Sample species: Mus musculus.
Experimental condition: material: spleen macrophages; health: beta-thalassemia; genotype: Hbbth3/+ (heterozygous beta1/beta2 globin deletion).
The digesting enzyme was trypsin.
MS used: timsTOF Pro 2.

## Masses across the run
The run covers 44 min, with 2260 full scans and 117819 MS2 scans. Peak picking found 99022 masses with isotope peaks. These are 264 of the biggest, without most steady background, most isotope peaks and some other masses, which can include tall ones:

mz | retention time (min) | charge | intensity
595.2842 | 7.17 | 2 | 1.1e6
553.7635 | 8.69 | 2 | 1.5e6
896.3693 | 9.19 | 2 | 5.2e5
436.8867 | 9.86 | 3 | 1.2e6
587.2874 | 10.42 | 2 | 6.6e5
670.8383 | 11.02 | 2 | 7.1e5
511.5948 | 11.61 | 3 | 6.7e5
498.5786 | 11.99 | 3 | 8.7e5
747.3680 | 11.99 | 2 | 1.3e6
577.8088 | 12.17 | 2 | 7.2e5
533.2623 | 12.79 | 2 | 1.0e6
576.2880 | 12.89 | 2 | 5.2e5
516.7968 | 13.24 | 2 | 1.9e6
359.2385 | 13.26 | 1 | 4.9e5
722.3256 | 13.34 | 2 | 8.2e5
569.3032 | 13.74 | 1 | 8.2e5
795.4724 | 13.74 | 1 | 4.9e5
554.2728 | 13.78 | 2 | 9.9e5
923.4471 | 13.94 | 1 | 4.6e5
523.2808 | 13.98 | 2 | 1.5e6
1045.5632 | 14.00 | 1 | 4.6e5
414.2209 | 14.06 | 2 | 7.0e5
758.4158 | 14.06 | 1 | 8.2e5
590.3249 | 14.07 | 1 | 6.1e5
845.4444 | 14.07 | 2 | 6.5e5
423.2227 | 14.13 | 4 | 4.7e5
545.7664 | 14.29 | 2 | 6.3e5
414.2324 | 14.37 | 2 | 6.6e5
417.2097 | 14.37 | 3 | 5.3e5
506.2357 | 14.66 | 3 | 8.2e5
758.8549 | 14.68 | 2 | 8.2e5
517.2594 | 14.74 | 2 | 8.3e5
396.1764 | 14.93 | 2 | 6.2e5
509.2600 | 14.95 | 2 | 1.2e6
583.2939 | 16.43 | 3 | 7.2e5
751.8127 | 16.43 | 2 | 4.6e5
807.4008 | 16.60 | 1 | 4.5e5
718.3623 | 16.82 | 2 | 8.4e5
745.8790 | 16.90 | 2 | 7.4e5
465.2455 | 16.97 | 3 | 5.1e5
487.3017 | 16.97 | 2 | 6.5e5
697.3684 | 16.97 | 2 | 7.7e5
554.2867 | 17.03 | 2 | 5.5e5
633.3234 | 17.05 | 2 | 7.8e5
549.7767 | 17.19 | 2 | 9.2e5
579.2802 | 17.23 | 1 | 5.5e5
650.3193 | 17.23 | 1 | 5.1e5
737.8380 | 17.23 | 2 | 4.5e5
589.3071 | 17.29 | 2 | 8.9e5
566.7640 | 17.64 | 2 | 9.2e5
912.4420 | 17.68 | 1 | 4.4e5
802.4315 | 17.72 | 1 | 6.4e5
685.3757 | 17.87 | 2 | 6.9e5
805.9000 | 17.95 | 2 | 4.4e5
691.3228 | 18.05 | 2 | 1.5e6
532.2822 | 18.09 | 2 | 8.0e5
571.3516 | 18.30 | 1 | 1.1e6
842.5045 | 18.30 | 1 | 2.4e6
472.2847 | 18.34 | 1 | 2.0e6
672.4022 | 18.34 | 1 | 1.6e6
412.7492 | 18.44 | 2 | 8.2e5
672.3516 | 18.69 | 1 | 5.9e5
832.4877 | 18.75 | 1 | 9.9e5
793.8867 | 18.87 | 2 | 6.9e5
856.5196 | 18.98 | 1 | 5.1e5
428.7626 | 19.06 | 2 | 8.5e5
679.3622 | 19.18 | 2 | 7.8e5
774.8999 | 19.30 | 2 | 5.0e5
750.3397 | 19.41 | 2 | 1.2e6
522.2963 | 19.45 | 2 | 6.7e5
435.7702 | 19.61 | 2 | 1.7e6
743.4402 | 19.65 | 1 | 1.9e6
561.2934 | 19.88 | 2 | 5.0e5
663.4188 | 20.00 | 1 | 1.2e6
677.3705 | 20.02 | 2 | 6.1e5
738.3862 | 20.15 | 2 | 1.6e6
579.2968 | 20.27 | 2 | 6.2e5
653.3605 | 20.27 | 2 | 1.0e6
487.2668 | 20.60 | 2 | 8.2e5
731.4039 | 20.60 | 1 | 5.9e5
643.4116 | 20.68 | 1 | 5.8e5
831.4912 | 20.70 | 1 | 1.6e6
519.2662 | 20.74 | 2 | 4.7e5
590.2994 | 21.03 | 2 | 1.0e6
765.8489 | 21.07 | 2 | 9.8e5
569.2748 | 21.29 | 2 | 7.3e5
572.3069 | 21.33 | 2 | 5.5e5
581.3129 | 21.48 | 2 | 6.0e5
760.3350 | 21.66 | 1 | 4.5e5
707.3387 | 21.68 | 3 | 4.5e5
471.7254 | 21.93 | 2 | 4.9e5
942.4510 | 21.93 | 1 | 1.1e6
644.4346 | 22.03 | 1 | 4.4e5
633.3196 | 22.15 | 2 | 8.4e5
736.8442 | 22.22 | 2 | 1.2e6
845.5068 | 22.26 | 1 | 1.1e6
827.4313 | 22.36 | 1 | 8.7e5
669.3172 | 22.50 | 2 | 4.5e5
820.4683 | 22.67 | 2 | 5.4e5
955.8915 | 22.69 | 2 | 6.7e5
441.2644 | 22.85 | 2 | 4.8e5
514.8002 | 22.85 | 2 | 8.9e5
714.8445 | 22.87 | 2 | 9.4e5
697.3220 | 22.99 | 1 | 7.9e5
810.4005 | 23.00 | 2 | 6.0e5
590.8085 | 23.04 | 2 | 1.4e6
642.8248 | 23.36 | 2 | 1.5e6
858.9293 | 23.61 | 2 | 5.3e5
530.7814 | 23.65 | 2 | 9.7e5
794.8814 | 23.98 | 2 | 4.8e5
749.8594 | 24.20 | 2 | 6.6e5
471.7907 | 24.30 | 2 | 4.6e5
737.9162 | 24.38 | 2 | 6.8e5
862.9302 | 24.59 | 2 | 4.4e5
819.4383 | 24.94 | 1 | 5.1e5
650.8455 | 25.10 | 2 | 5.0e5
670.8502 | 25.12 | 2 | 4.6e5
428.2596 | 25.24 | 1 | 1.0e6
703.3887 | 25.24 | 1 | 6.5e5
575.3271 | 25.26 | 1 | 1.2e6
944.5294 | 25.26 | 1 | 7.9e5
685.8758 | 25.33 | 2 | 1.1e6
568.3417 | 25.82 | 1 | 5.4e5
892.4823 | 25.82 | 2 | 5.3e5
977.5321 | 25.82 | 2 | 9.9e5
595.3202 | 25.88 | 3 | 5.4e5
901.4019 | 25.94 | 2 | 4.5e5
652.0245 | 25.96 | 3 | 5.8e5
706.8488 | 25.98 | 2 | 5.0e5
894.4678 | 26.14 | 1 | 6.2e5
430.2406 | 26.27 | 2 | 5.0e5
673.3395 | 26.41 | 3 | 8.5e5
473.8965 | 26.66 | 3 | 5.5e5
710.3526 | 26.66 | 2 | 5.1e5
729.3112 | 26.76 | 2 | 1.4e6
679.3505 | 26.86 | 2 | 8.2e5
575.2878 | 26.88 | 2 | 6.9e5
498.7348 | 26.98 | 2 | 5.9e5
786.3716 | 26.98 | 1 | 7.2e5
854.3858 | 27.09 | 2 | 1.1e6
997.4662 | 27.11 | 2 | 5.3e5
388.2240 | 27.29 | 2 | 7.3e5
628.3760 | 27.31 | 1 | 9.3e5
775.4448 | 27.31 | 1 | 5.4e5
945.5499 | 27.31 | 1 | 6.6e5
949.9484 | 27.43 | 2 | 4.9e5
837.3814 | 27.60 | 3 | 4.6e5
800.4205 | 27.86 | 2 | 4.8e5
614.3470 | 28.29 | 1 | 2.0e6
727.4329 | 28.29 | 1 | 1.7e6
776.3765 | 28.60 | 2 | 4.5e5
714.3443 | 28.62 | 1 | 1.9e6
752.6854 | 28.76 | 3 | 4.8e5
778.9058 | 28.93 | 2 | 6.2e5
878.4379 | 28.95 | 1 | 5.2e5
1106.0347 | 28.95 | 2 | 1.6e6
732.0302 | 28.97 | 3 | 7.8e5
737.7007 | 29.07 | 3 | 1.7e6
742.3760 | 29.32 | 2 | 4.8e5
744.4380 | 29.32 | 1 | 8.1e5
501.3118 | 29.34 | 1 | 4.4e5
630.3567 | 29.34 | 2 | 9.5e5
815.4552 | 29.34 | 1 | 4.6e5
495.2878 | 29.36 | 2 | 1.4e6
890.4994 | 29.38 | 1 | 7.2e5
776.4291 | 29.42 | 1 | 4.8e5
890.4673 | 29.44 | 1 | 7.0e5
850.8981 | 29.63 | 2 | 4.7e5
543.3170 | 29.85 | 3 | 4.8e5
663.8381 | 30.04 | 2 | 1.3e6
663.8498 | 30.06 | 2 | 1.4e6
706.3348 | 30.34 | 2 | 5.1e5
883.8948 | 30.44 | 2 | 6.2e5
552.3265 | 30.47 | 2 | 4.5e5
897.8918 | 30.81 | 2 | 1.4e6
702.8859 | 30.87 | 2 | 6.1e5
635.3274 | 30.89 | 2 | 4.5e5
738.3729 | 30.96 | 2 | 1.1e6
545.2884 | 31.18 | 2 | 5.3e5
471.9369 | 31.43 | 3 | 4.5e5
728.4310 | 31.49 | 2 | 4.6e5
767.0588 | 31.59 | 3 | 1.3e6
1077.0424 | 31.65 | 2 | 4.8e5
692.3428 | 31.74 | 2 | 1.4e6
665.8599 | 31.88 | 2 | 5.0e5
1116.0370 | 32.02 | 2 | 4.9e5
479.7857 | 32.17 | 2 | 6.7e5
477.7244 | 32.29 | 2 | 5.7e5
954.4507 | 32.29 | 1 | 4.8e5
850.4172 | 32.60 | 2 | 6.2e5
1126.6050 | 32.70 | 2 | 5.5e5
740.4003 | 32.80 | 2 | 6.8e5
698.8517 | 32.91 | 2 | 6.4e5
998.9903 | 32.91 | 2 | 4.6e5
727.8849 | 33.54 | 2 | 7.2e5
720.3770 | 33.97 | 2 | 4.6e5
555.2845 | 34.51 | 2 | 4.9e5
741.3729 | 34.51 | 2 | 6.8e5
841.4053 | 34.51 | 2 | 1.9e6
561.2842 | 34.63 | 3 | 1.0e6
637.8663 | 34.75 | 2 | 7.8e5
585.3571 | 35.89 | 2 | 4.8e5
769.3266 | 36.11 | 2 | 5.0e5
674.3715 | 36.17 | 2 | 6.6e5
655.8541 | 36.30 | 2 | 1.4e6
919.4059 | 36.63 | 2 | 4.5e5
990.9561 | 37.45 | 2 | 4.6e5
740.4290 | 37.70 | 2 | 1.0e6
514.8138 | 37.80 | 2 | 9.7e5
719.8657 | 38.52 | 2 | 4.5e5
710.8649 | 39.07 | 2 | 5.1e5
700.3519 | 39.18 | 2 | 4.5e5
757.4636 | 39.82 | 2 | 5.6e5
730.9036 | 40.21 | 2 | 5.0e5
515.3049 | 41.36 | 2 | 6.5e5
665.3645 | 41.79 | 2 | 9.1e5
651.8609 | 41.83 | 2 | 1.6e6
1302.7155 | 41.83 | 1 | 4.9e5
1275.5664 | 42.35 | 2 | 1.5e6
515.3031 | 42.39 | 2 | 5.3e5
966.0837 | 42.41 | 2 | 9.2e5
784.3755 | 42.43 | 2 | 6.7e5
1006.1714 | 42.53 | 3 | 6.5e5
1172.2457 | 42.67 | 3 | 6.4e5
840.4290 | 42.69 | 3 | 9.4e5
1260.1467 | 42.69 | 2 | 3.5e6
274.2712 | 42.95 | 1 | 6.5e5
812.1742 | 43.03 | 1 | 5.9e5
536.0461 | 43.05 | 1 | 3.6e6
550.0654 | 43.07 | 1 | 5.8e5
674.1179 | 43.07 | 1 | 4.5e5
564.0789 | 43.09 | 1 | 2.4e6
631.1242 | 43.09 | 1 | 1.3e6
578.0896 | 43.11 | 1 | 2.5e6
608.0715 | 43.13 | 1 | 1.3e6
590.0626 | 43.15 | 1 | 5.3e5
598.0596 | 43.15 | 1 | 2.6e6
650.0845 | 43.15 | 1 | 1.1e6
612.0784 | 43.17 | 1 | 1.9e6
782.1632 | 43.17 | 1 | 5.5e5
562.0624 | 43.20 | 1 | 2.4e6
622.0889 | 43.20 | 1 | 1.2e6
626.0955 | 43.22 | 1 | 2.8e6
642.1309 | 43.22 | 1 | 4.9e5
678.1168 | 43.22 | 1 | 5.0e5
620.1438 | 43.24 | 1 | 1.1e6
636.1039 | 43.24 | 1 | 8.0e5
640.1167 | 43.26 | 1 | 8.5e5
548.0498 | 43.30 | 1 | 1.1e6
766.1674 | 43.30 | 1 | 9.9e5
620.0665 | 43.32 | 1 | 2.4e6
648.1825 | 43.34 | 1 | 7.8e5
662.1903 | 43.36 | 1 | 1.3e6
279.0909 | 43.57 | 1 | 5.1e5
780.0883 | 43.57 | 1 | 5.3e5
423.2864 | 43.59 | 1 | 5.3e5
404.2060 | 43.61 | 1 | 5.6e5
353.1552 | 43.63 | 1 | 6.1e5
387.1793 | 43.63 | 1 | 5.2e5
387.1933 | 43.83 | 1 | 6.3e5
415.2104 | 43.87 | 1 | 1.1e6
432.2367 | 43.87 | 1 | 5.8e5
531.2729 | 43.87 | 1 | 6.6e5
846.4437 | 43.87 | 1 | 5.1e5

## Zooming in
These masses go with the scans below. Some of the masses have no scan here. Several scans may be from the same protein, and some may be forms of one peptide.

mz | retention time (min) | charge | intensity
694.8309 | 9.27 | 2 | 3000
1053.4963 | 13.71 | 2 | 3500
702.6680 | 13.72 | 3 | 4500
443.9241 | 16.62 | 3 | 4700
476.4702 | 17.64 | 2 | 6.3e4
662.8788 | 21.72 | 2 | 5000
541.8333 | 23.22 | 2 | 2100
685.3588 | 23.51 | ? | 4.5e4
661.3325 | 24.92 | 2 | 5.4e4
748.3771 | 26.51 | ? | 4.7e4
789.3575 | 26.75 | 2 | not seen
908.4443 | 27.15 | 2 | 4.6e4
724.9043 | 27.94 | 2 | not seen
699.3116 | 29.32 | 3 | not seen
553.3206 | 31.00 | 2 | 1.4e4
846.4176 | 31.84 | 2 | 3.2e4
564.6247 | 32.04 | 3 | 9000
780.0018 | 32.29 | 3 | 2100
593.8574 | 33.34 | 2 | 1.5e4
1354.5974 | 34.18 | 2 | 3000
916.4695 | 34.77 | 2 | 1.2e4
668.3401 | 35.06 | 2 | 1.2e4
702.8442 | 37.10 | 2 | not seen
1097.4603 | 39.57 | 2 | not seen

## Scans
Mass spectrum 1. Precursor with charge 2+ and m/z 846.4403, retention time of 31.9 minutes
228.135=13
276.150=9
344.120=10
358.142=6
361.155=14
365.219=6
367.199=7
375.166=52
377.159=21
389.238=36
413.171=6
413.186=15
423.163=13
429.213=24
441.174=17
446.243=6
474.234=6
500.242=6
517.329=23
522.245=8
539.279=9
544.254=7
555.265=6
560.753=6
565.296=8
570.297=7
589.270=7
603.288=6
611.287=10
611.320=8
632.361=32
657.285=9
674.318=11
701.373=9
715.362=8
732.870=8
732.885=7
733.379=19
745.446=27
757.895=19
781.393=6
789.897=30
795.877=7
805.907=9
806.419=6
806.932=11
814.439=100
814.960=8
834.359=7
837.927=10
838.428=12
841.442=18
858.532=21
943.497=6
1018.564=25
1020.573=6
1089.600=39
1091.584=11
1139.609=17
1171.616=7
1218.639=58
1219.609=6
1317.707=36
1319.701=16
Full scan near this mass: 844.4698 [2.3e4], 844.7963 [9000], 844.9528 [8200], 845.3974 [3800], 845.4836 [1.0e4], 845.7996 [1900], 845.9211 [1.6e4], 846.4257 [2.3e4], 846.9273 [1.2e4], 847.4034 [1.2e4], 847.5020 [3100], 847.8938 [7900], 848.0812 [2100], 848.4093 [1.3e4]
Annotation:
b2+ 228.14
y2+ 276.15
b3-NH3+ 358.14
internal NM(ox)V 361.16
b3+ 375.17
y3+ 389.24
a4+ 446.24
b4+ 474.23
y4+ 517.33
b5-CH4SO+ 539.28
b5+ 603.29
y5+ 632.36
b6-NH3+ 657.29
b6+ 674.32
y12++ 732.87
y6+ 745.45
y13-CH4SO++ 757.90
y13-NH3++ 781.39
y13++ 789.90
p-CH4SO++ 814.44
b7+ 834.36
p-NH3++ 837.93
p-NH3++ 13C 838.43
y7+ 858.53
y8+ 1018.56
y9+ 1089.60
y10+ 1218.64
y11+ 1317.71
Proposed peptide: LNM(ox)VEAC(cam)LLDKLEK (99%)

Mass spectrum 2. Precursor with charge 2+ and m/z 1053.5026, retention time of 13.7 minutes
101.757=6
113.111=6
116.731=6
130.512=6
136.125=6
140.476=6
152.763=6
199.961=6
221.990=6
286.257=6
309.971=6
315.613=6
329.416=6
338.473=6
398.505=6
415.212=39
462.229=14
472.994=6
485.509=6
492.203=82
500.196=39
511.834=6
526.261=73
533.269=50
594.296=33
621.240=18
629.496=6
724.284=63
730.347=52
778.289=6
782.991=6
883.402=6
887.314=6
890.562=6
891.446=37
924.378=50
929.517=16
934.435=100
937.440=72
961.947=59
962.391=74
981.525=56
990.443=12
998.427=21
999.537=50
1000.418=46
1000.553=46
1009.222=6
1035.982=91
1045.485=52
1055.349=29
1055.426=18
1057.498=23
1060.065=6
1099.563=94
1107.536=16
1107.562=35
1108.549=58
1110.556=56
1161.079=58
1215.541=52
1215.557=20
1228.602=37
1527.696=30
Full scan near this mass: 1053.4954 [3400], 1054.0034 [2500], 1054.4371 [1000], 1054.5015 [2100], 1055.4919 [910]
Annotation:
y4+ 462.23
y5+ 533.27
y9+ 891.45
y11+ 1099.56
b12+ 1215.56
y12+ 1228.60
y15-H2O+ 1527.70
Proposed peptide: ALTTSSSETEHASTAVAASER (90%)

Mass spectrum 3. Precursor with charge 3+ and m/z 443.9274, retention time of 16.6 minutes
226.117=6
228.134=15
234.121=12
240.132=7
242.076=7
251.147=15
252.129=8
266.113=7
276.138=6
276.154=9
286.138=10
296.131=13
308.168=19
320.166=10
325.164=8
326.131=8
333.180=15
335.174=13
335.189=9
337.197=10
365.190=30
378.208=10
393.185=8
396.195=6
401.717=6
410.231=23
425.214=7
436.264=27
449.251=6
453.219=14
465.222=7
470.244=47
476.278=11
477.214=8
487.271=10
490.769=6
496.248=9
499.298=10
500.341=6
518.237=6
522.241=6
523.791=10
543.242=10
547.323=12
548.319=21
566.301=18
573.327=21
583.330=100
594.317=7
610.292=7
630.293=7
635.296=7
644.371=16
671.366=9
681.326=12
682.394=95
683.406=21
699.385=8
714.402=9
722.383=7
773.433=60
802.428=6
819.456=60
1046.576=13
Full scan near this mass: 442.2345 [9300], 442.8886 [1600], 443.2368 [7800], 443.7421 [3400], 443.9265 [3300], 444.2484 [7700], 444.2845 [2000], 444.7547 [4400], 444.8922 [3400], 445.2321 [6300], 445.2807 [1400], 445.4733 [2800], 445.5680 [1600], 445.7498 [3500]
Annotation:
internal VGA 228.13
internal LH 251.15
internal HAS 296.13
internal AVH 308.17
internal GAVH 365.19
y7-NH3++ 401.72
y7++ 410.23
y4-NH3+ 453.22
y4+ 470.24
internal HVLH 487.27
b10++ 499.30
y10++ 523.79
y5-NH3+ 566.30
y11++ 573.33
y5+ 583.33
y6+ 682.39
y7-NH3+ 802.43
y7+ 819.46
y10+ 1046.58
Proposed peptide: ALVGAVHVLHASR (99%)

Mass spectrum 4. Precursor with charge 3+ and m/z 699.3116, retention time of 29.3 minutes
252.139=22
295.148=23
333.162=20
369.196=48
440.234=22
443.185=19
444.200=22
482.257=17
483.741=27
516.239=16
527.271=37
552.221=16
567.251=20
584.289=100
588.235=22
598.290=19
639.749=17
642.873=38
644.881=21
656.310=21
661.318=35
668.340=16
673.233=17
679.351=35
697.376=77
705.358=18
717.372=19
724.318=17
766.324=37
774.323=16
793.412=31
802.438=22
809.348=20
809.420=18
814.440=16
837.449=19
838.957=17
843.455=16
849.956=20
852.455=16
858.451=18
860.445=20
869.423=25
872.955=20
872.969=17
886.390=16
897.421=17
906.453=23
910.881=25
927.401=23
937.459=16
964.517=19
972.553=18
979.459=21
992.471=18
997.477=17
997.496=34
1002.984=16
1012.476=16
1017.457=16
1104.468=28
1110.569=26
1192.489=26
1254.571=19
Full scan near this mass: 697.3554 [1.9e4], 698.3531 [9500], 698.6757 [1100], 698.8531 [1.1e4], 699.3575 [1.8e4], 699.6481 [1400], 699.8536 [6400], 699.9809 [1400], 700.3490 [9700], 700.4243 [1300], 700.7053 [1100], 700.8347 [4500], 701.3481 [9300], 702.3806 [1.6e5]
Annotation:
y2-NH3+ 295.15
y3+ 369.20
y4+ 440.23
y5+ 527.27
y6+ 584.29
b6+ 661.32
y7-H2O+ 679.35
y7+ 697.38
y14-NH3++ 774.32
b9+ 992.47
y10+ 1104.47
Proposed peptide: FPSLSEPFSSC(cam)C(cam)IGSAGHR (90%)

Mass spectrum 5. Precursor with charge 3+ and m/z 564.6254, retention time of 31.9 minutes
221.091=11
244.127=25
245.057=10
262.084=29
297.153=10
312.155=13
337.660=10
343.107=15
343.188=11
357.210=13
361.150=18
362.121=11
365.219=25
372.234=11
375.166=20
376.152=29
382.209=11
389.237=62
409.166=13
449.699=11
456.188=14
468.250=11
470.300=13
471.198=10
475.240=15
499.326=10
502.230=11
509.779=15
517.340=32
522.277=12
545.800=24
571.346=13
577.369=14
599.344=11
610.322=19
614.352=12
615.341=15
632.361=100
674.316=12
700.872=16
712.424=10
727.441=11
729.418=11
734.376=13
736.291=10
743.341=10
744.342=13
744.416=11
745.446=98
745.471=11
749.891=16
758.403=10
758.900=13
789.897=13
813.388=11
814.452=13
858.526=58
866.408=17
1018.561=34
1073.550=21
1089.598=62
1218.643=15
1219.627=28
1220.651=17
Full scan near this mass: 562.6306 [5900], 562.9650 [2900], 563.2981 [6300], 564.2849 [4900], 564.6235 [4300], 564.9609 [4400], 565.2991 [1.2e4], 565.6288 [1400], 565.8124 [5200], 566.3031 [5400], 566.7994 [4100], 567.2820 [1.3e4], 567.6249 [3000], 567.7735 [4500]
Same neutral mass as scan 1, in a different charge state and at about the same time. Recurring here: that scan's y4+, y5+, y6+, y7+, y8+, y9+, y10+ and y13++.
Annotation:
internal DK 244.13
internal NM(ox) 262.08
internal LDK 357.21
b3+ 375.17
internal M(ox)VE 376.15
y3+ 389.24
internal LLDK 470.30
y4-H2O+ 499.33
internal C(cam)LLD 502.23
y8++ 509.78
y4+ 517.34
b6-CH4SO+ 610.32
y5-H2O+ 614.35
y5-NH3+ 615.34
y5+ 632.36
b6+ 674.32
y6-H2O+ 727.44
y6+ 745.45
y13++ 789.90
y7+ 858.53
y8+ 1018.56
y9+ 1089.60
y10+ 1218.64
Proposed peptide: LNM(ox)VEAC(cam)LLDKLEK (99%)

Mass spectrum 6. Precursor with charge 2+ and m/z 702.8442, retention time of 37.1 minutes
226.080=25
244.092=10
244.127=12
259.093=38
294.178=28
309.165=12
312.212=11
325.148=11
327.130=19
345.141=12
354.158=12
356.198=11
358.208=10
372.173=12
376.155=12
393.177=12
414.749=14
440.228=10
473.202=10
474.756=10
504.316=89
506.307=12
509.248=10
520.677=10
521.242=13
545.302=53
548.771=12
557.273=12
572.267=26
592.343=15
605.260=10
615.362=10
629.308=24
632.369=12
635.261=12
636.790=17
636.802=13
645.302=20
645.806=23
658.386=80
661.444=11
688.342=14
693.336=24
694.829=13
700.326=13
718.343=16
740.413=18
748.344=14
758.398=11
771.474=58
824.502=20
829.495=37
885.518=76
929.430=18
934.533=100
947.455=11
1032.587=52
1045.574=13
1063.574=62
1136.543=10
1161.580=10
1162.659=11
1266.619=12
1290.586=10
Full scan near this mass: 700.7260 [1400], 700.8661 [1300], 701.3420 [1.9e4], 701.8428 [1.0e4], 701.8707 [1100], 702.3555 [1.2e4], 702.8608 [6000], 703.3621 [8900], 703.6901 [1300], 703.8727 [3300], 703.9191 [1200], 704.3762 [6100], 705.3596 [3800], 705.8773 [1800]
Annotation: no assignments
Proposed peptide: unassigned

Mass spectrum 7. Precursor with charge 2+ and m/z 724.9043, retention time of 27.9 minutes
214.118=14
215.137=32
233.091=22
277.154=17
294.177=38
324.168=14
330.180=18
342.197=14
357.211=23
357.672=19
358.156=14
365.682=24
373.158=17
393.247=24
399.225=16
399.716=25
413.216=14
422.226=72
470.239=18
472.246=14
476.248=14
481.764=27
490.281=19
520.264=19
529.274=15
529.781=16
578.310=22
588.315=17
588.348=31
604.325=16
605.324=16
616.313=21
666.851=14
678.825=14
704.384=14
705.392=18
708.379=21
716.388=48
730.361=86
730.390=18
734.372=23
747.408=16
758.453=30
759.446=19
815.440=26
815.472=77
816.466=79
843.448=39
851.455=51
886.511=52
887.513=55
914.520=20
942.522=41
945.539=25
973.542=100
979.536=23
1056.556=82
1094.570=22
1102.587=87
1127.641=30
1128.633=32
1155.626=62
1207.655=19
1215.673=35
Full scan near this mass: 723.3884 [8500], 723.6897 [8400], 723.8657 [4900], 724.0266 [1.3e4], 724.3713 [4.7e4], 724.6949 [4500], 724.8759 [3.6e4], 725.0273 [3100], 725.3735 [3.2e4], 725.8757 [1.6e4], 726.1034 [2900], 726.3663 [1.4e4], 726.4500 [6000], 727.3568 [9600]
Annotation:
y2-NH3+ 277.15
y2+ 294.18
b6++ 365.68
y3+ 393.25
b7-H2O++ 413.22
b7++ 422.23
b9-NH3++ 520.26
b10++ 578.31
b5+ 616.31
p-NH3++ 716.39
b6+ 730.36
y7-NH3+ 816.47
b7+ 843.45
a8+ 914.52
b8+ 942.52
b9+ 1056.56
b10+ 1155.63
Proposed peptide: RPFSQNLVNVFK (99%)
Another precursor seems to contribute: TMLESAGGLIQTAR, charge 2, m/z 724.38; its peaks: y5+ 588.35, y7+ 758.45, y8+ 815.47, y9+ 886.51, y10+ 973.54, y11+ 1102.59

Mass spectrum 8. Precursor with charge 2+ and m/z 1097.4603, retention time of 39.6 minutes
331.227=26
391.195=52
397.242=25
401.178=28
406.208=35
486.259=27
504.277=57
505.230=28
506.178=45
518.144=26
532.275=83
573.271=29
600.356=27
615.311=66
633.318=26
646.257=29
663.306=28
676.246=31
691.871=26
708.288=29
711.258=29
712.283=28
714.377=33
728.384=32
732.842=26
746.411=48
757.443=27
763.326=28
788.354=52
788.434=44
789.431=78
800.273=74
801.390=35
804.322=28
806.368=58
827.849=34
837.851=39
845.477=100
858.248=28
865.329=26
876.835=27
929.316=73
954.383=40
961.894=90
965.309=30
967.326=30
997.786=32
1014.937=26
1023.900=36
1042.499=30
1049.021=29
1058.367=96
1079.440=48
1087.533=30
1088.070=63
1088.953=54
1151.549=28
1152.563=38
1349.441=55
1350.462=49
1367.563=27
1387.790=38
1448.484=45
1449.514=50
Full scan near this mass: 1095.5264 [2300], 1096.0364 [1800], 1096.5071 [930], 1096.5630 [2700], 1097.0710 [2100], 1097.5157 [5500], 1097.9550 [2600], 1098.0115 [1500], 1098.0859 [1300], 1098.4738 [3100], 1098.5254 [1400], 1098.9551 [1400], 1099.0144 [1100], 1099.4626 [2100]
Annotation:
b4-H2O+ 401.18
a5+ 504.28
b5+ 532.28
b6-H2O+ 615.31
b6+ 633.32
b7-H2O+ 728.38
b7+ 746.41
y6+ 800.27
b8+ 845.48
y7+ 929.32
y15++ 961.89
y8+ 1058.37
p-NH3++ 1088.95
y10+ 1349.44
y11+ 1448.48
Proposed peptide: EAAFLTIVC(cam)MEEM(ox)DDM(ox)EK (90%)

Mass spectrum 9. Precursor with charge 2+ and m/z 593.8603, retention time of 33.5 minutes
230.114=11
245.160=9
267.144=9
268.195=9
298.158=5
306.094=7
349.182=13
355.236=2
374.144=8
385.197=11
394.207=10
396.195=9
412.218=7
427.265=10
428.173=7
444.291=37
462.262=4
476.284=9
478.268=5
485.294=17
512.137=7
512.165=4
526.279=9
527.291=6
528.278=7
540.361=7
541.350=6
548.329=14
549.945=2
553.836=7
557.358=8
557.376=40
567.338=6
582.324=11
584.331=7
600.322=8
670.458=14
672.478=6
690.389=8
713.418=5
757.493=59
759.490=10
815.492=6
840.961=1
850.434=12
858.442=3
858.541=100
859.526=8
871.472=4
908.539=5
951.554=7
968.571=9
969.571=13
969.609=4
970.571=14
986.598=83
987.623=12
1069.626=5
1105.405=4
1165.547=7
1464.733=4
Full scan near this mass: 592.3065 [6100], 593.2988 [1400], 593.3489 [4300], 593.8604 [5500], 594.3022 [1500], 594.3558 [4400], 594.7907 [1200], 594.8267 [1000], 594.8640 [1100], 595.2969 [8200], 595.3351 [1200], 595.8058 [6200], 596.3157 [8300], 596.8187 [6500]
Annotation:
internal QT 230.11
b4-H2O+ 412.22
y4-NH3+ 427.27
y4+ 444.29
y9-NH3++ 485.29
y5+ 557.38
y6+ 670.46
y7+ 757.49
y8+ 858.54
y9-NH3+ 969.57
y9-NH3+ 13C 970.57
y9+ 986.60
Proposed peptide: TVQTSLLGLVR (99%)

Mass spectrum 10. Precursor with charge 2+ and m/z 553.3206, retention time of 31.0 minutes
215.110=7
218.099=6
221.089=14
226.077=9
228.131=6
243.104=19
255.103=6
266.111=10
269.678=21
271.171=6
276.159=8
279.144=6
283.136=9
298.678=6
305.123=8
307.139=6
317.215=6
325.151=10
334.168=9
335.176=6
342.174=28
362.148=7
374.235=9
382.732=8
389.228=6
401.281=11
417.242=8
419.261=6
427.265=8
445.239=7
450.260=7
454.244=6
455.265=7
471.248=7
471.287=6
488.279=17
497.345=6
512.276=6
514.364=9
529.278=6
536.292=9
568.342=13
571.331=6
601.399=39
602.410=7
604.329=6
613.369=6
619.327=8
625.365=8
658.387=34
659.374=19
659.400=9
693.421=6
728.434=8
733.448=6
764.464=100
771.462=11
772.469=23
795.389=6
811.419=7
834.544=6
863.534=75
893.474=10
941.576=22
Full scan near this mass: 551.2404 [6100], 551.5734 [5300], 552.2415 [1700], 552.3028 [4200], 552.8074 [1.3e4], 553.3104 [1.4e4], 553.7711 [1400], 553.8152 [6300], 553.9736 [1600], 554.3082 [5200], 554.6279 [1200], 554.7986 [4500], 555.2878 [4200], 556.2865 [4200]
Annotation:
a2+ 215.11
b2-NH3+ 226.08
b2+ 243.10
y2-NH3+ 271.17
b3-NH3+ 325.15
b3+ 342.17
y6++ 382.73
y3+ 401.28
y4-NH3+ 497.35
y4+ 514.36
y5+ 601.40
y6+ 764.46
y7+ 863.53
Proposed peptide: NQVYSLLLR (99%)
Another precursor seems to contribute: YGLIGLNGIGK, charge 2, m/z 552.82; its peaks: b2+ 221.09, y3+ 317.22, y4+ 374.24, y5+ 488.28, y7+ 658.39, y8+ 771.46

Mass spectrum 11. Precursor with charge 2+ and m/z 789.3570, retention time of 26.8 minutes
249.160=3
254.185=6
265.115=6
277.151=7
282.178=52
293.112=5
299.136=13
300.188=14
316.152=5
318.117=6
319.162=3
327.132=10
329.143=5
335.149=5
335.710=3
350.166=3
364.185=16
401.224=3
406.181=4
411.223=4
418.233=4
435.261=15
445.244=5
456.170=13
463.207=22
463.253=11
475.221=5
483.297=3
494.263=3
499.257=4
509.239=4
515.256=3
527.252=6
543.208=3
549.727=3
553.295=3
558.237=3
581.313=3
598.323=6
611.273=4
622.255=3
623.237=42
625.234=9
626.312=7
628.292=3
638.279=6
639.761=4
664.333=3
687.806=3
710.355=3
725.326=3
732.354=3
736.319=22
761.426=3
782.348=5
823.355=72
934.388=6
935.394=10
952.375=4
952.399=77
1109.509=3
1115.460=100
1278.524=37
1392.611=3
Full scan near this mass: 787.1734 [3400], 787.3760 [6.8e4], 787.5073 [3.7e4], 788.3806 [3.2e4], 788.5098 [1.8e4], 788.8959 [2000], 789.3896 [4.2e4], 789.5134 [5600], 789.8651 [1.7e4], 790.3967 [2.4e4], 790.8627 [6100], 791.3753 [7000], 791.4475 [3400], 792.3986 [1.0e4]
Annotation:
b3-H2O+ 282.18
internal YE 293.11
internal YY-CO 299.14
b3+ 300.19
y2-NH3+ 318.12
internal YY 327.13
y2+ 335.15
internal SLY 364.19
y3+ 406.18
a4+ 435.26
b4-H2O+ 445.24
y4+ 463.21
b4+ 463.25
internal SLYY 527.25
internal YYES 543.21
y9-NH3++ 549.73
y9++ 558.24
a5+ 598.32
y5+ 623.24
b5+ 626.31
y10++ 639.76
y6+ 736.32
y7+ 823.36
y8-H2O+ 934.39
y8+ 952.40
y9+ 1115.46
y10+ 1278.52
Proposed peptide: VSLYYESLC(cam)GAC(cam)R (99%)

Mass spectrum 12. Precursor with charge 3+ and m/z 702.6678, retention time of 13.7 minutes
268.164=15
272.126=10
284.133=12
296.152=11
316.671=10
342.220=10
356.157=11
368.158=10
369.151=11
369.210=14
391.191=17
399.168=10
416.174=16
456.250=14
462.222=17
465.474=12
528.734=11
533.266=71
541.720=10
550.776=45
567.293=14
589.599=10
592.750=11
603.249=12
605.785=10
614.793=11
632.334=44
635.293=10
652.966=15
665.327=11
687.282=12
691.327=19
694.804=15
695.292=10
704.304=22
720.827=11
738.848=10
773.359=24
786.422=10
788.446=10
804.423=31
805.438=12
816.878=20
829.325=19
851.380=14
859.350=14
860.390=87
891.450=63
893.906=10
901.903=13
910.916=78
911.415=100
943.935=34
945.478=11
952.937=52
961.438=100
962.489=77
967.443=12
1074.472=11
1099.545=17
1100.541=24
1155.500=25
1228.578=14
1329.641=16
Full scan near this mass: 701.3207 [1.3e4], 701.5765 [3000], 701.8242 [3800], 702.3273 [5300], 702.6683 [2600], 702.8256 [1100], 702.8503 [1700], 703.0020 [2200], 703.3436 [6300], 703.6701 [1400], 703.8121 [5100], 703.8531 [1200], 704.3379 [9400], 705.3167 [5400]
Same neutral mass as scan 2, in a different charge state and at about the same time. Shared peaks include that scan's y5+, y9+, y11+ and y12+.
Annotation:
b3-H2O+ 268.16
y6++ 316.67
internal TEH 368.16
b4-H2O+ 369.21
y3+ 391.19
b5-H2O+ 456.25
y5+ 533.27
y12-H2O++ 605.79
y12++ 614.79
y6+ 632.33
y13++ 665.33
y15++ 773.36
y8+ 804.42
y16++ 816.88
y17-H2O++ 851.38
y17++ 860.39
y9+ 891.45
y18-H2O++ 901.90
y18++ 910.92
y18++ 13C 911.42
y19++ 961.44
y10+ 962.49
y11+ 1099.55
y12+ 1228.58
y13+ 1329.64
Proposed peptide: ALTTSSSETEHASTAVAASER (99%)

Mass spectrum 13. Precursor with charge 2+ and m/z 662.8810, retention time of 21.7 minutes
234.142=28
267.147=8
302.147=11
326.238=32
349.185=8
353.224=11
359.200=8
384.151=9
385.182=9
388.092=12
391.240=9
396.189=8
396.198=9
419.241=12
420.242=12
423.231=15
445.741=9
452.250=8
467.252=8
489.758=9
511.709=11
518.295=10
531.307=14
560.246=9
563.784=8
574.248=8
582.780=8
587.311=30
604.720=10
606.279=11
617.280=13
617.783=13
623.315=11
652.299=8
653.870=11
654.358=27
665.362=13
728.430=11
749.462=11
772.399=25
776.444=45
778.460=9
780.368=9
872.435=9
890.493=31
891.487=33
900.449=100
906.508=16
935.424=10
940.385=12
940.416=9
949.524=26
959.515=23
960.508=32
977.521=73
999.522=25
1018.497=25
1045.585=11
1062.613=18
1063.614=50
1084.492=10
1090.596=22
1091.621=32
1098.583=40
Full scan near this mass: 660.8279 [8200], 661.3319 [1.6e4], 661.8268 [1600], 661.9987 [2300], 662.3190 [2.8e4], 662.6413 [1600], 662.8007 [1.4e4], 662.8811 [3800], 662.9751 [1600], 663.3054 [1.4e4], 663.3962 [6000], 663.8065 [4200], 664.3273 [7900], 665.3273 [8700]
Annotation:
b3+ 326.24
y6-H2O++ 349.19
y5+ 587.31
p-H2O++ 653.87
p-NH3++ 654.36
y7+ 772.40
y9+ 900.45
y10+ 999.52
y11+ 1098.58
Proposed peptide: LIVVGAGQPSEVR (90%)
Another precursor seems to contribute: YVRPFLNSISK, charge 2, m/z 662.37; its peaks: y2+ 234.14, b3+ 419.24, b6+ 776.44, b8+ 977.52, b9+ 1090.60

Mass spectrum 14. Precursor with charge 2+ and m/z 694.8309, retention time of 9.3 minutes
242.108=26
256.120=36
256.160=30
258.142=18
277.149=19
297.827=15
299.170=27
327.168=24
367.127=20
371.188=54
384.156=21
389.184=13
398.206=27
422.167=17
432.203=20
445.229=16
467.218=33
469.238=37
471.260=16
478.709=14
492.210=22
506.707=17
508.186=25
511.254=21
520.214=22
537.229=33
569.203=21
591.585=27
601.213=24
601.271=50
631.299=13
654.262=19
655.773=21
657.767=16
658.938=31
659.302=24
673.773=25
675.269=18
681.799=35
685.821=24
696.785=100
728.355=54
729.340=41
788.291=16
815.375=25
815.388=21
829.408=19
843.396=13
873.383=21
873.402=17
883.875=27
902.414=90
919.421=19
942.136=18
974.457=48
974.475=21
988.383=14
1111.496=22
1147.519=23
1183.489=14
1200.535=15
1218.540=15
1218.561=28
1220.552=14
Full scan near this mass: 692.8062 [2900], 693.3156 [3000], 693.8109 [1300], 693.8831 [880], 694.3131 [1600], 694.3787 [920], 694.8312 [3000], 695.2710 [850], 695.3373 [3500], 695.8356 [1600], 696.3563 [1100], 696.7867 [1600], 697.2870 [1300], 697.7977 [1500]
Annotation:
b5-H2O+ 398.21
b6-H2O+ 469.24
y4+ 471.26
y9-NH3++ 478.71
y12-NH3++ 601.27
y5+ 631.30
p-H2O++ 685.82
y6+ 728.36
y7+ 815.39
y8+ 902.41
y11+ 1147.52
y12-H2O+ 1200.54
y12+ 1218.56
Proposed peptide: VAASSASSPC(cam)QAPR (99%)

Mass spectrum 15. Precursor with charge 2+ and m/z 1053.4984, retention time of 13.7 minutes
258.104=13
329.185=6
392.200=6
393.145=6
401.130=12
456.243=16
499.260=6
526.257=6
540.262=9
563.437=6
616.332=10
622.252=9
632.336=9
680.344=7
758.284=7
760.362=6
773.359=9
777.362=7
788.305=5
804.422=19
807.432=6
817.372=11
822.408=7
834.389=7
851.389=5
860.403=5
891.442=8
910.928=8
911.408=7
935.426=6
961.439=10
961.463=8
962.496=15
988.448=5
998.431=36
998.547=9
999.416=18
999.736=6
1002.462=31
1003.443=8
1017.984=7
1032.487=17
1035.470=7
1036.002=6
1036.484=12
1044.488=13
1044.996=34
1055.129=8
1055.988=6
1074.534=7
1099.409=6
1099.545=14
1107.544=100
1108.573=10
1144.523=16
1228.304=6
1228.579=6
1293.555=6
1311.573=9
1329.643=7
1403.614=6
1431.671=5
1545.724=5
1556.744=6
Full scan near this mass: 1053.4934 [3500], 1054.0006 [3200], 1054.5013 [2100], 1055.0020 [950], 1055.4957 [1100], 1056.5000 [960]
The same neutral mass as scan 12, at another charge and at about the same time. Recurring here: scan 12's y10+, y11+, y12+, y13+, y15++, y17++, y18++ and y19++.
Annotation:
internal VAAS 329.19
b5-H2O+ 456.24
y6+ 632.34
y15++ 773.36
b8+ 777.36
y8+ 804.42
y17-H2O++ 851.39
y17++ 860.40
y9+ 891.44
y18++ 910.93
y19++ 961.44
y10+ 962.50
y20++ 1017.98
p-H2O++ 1044.49
p-NH3++ 1045.00
y11+ 1099.55
b11+ 1144.52
y12+ 1228.58
y13+ 1329.64
b14+ 1403.61
y15+ 1545.72
Proposed peptide: ALTTSSSETEHASTAVAASER (99%)

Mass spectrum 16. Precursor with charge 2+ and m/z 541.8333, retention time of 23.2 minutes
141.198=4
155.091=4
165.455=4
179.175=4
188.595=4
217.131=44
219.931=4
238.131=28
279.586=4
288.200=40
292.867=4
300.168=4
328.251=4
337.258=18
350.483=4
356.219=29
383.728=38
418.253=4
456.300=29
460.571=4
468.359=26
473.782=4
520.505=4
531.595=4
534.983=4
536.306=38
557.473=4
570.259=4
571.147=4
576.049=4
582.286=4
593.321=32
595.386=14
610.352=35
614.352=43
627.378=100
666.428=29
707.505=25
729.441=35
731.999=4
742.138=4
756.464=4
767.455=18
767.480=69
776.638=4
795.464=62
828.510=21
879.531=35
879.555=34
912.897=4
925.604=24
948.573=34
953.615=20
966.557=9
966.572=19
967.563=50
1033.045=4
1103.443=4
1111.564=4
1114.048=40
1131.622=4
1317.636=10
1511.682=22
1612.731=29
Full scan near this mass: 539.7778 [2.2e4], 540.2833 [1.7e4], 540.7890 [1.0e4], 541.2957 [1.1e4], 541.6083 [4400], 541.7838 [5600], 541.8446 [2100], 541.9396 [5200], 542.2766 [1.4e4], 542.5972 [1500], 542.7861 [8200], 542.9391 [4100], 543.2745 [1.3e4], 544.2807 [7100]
Annotation:
y2+ 288.20
y6-NH3++ 383.73
b5-NH3+ 536.31
y5-NH3+ 610.35
y5+ 627.38
b6+ 666.43
b7+ 795.46
y7-NH3+ 879.53
y8-NH3+ 966.57
Proposed peptide: VSLRPLELR (80%)

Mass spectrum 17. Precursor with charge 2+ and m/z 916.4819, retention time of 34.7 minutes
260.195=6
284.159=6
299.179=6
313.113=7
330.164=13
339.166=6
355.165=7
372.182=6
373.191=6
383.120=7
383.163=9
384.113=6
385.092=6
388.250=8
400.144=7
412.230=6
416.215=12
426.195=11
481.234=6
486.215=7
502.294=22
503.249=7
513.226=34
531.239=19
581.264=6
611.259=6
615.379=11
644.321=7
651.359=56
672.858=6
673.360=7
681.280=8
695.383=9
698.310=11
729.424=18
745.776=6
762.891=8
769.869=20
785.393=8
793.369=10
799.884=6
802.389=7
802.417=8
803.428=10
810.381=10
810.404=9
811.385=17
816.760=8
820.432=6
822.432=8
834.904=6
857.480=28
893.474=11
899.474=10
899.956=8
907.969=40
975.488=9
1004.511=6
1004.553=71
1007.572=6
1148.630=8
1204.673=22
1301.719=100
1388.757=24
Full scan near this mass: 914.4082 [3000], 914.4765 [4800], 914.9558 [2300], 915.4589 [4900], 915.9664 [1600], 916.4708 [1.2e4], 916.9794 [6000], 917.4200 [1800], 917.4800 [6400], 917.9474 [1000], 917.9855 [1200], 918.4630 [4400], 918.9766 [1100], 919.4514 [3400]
Annotation:
y2+ 260.20
b3+ 330.16
y3+ 388.25
b4-H2O+ 426.20
y4+ 502.29
b5-H2O+ 513.23
b5+ 531.24
b6-NH3+ 611.26
y5+ 615.38
y11++ 651.36
b7-NH3+ 698.31
y6+ 729.42
y14++ 802.42
b8-H2O+ 810.40
b8-NH3+ 811.39
y7+ 857.48
p-NH3++ 907.97
b9+ 975.49
y8+ 1004.55
y10+ 1204.67
y11+ 1301.72
y12+ 1388.76
Proposed peptide: LDTNSPSIFQNLNQLK (99%)

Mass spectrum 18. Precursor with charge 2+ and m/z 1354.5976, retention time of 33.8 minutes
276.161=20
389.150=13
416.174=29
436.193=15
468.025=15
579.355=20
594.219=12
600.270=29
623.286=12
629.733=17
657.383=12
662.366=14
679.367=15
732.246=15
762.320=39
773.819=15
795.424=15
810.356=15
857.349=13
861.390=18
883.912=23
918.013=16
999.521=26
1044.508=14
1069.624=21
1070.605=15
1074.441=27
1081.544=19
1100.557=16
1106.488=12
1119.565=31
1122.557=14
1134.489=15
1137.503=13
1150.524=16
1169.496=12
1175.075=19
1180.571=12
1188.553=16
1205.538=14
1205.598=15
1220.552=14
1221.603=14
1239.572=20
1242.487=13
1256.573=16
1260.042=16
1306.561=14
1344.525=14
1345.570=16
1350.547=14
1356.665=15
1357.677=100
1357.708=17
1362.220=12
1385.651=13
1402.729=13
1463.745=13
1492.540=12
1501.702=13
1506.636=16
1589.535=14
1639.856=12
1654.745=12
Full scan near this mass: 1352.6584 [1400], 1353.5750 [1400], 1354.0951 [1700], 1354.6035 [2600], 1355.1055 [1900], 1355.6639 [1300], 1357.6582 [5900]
Annotation:
y2+ 276.16
b5-H2O+ 416.17
y3+ 436.19
y5+ 762.32
b8+ 857.35
y6+ 861.39
y9+ 1134.49
b12-H2O+ 1239.57
p-H2O++ 1345.57
y11+ 1350.55
Proposed peptide: SSSTAYMELSSLTSEDSAVYYC(cam)TR (90%)

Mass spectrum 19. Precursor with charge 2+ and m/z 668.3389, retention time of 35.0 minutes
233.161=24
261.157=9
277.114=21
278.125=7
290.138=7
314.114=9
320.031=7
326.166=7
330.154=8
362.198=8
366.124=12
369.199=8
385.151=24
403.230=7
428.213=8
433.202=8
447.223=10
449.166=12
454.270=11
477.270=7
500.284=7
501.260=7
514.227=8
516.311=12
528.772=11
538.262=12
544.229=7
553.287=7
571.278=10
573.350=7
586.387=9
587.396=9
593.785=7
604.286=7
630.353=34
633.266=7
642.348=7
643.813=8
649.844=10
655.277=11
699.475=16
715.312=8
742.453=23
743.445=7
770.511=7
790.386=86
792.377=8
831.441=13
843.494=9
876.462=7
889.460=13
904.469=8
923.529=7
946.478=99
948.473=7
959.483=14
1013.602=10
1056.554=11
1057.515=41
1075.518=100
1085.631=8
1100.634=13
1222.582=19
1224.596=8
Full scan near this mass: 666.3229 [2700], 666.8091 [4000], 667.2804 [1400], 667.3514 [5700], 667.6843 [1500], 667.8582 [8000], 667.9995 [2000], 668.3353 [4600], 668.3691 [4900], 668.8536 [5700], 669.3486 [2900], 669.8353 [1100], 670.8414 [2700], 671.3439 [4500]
Annotation:
a2+ 233.16
b2+ 261.16
y3+ 403.23
b4+ 447.22
y4+ 516.31
y9++ 538.26
y5+ 630.35
y6+ 790.39
y7+ 889.46
y8+ 946.48
y9-H2O+ 1057.52
y9+ 1075.52
y10+ 1222.58
Proposed peptide: LFEGVC(cam)NLLDR (99%)
Another precursor seems to contribute: AYSDQAIVNLLK, charge 2, m/z 667.87; its peaks: y5+ 586.39, y6+ 699.48, y7+ 770.51, y9+ 1013.60, y10+ 1100.63

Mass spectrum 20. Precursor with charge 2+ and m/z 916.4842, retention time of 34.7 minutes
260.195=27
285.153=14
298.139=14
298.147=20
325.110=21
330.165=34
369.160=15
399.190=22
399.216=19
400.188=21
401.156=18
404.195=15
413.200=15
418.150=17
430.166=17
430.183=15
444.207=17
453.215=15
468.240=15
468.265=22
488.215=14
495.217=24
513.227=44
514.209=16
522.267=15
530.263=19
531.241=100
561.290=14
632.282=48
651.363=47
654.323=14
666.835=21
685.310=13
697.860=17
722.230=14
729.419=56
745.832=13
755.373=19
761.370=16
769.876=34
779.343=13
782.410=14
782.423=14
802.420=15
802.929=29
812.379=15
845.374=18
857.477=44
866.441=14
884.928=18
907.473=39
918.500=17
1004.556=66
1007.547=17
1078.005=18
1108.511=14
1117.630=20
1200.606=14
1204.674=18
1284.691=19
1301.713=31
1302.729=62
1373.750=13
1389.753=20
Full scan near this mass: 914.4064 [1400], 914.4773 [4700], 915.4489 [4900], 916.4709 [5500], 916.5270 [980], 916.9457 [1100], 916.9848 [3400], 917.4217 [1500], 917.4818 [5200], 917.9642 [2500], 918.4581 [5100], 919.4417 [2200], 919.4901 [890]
Same precursor as scan 17 and at about the same time. Shared peaks include that scan's y2+, y6+, y7+, y8+, y10+, y11+, y11++ and y14++.
Annotation:
y2+ 260.20
b3+ 330.17
b4+ 444.21
b5-H2O+ 513.23
b5-NH3+ 514.21
b5+ 531.24
y11++ 651.36
y6+ 729.42
y14++ 802.42
y14++ 13C 802.93
y7+ 857.48
p-H2O++ 907.47
y8+ 1004.56
y9+ 1117.63
y10+ 1204.67
y11-NH3+ 1284.69
y11+ 1301.71
Proposed peptide: LDTNSPSIFQNLNQLK (99%)

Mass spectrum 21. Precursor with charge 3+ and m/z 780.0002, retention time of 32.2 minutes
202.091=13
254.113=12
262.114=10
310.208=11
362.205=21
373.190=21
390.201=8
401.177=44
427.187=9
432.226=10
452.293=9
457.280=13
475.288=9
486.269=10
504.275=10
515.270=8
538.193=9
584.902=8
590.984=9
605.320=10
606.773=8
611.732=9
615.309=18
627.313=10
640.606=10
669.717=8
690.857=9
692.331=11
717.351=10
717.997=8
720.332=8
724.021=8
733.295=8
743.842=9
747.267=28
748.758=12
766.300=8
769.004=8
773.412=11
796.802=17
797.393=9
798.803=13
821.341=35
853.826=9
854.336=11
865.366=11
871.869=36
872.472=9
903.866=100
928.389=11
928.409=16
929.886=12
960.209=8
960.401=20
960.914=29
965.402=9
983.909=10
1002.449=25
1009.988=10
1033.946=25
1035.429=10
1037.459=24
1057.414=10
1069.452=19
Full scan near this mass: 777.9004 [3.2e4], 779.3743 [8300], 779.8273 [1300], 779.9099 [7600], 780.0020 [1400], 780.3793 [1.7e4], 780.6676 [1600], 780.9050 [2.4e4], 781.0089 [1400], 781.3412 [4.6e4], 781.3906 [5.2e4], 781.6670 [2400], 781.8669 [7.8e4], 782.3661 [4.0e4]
Annotation:
b3-H2O+ 254.11
internal FLT 362.21
internal IVC(cam) 373.19
b4-H2O+ 401.18
internal FLTI 475.29
b6-H2O+ 615.31
y11++ 747.27
y12++ 796.80
y14-CH4SO++ 871.87
y14++ 903.87
y7+ 928.39
y15-CH4SO++ 928.41
y15++ 960.40
y16++ 1033.95
y17-CH4SO++ 1037.46
y8+ 1057.41
y17++ 1069.45
Proposed peptide: EAAFLTIVC(cam)M(ox)EEMDDM(diox)EKK (25%) / EAAFLTIVC(cam)M(ox)EEM(diox)DDMEKK (15%)
Same sequence; the site is what is uncertain.

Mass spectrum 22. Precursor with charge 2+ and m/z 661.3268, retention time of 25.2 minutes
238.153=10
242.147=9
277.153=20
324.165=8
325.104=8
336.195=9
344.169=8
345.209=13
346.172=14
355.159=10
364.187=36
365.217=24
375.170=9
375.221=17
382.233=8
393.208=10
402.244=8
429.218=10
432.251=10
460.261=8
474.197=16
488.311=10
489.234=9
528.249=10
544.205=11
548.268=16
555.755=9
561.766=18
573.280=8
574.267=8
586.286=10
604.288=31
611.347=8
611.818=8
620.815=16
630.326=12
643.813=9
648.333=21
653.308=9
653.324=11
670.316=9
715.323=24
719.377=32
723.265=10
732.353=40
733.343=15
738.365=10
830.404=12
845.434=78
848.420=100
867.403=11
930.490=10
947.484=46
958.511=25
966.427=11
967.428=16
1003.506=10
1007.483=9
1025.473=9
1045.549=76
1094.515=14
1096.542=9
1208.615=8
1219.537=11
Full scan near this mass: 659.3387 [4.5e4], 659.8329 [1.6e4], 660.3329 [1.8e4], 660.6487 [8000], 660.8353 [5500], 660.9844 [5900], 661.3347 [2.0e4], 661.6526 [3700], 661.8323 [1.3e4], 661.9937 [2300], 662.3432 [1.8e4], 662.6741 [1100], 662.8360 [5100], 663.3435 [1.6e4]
Relative to scan 5, this peptide measures about 370.22 Da lighter. Shared peaks include scan 5's b3+. Moved by the same mass: scan 5's y6+ to 375.22 (y3+ here), y7+ to 488.31 (y4+ here), y8+ to 648.33 (y5+ here), y9+ to 719.38 (y6+ here), y10+ to 848.42 (y7+ here).
Annotation:
b3+ 375.17
y3+ 375.22
y4+ 488.31
y5-H2O+ 630.33
y5+ 648.33
y6+ 719.38
y7-H2O+ 830.40
y7+ 848.42
y8+ 947.48
y9+ 1094.52
Proposed peptide: LNM(ox)VEAC(cam)LLDK (99%)

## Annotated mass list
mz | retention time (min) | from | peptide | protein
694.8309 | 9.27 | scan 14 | VAASSASSPC(cam)QAPR | Nbeal2
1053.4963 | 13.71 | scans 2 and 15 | ALTTSSSETEHASTAVAASER | Nbeal2
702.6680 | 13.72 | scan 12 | ALTTSSSETEHASTAVAASER | Nbeal2
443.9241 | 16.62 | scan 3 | ALVGAVHVLHASR | Nbeal2
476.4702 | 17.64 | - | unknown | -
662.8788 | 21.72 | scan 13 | LIVVGAGQPSEVR | Nbeal2
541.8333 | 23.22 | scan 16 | VSLRPLELR (uncertain) | Nbeal2, if the peptide is right
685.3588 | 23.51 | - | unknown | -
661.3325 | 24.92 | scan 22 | LNM(ox)VEAC(cam)LLDK | Ifi30
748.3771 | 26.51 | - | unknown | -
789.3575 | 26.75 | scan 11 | VSLYYESLC(cam)GAC(cam)R | Ifi30
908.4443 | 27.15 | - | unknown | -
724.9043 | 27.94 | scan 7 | RPFSQNLVNVFK | Nbeal2
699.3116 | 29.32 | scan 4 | FPSLSEPFSSC(cam)C(cam)IGSAGHR | Nbeal2
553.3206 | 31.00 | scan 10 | NQVYSLLLR | Nbeal2
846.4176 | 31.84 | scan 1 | LNM(ox)VEAC(cam)LLDKLEK | Ifi30
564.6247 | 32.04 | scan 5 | LNM(ox)VEAC(cam)LLDKLEK | Ifi30
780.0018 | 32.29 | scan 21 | EAAFLTIVC(cam)M(ox)EEMDDM(diox)EKK (only a guess) | Ifi30, if the peptide is right
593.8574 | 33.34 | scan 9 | TVQTSLLGLVR | Nbeal2
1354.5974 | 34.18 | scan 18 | SSSTAYMELSSLTSEDSAVYYC(cam)TR | Anti-V3 immunglobulin heavy chain (A0A978W7D6)
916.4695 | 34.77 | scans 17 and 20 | LDTNSPSIFQNLNQLK | Nbeal2
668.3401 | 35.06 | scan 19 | LFEGVC(cam)NLLDR | Nbeal2
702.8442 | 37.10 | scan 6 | unknown | -
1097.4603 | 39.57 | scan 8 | EAAFLTIVC(cam)MEEM(ox)DDM(ox)EK | Ifi30

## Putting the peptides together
- Scans 1, 5, 8, 11 and 22: 4 peptides of Gamma-interferon-inducible lysosomal thiol reductase (Ifi30, Q9ESY9). These scans cover residues 61-73 and 123-154 of its 248 residues. Scan 21 may belong here too.
- Scans 2, 3, 4, 7, 9, 10, 12, 13, 14, 15, 17, 19 and 20: 10 peptides of Neurobeachin-like protein 2 (Nbeal2, Q6ZQA0). These scans cover residues 252-264, 688-699, 711-729, 1087-1097, 1545-1555, 1628-1648, 1994-2007, 2021-2029, 2346-2361 and 2699-2711 of its 2742 residues. Scan 16 may belong here too.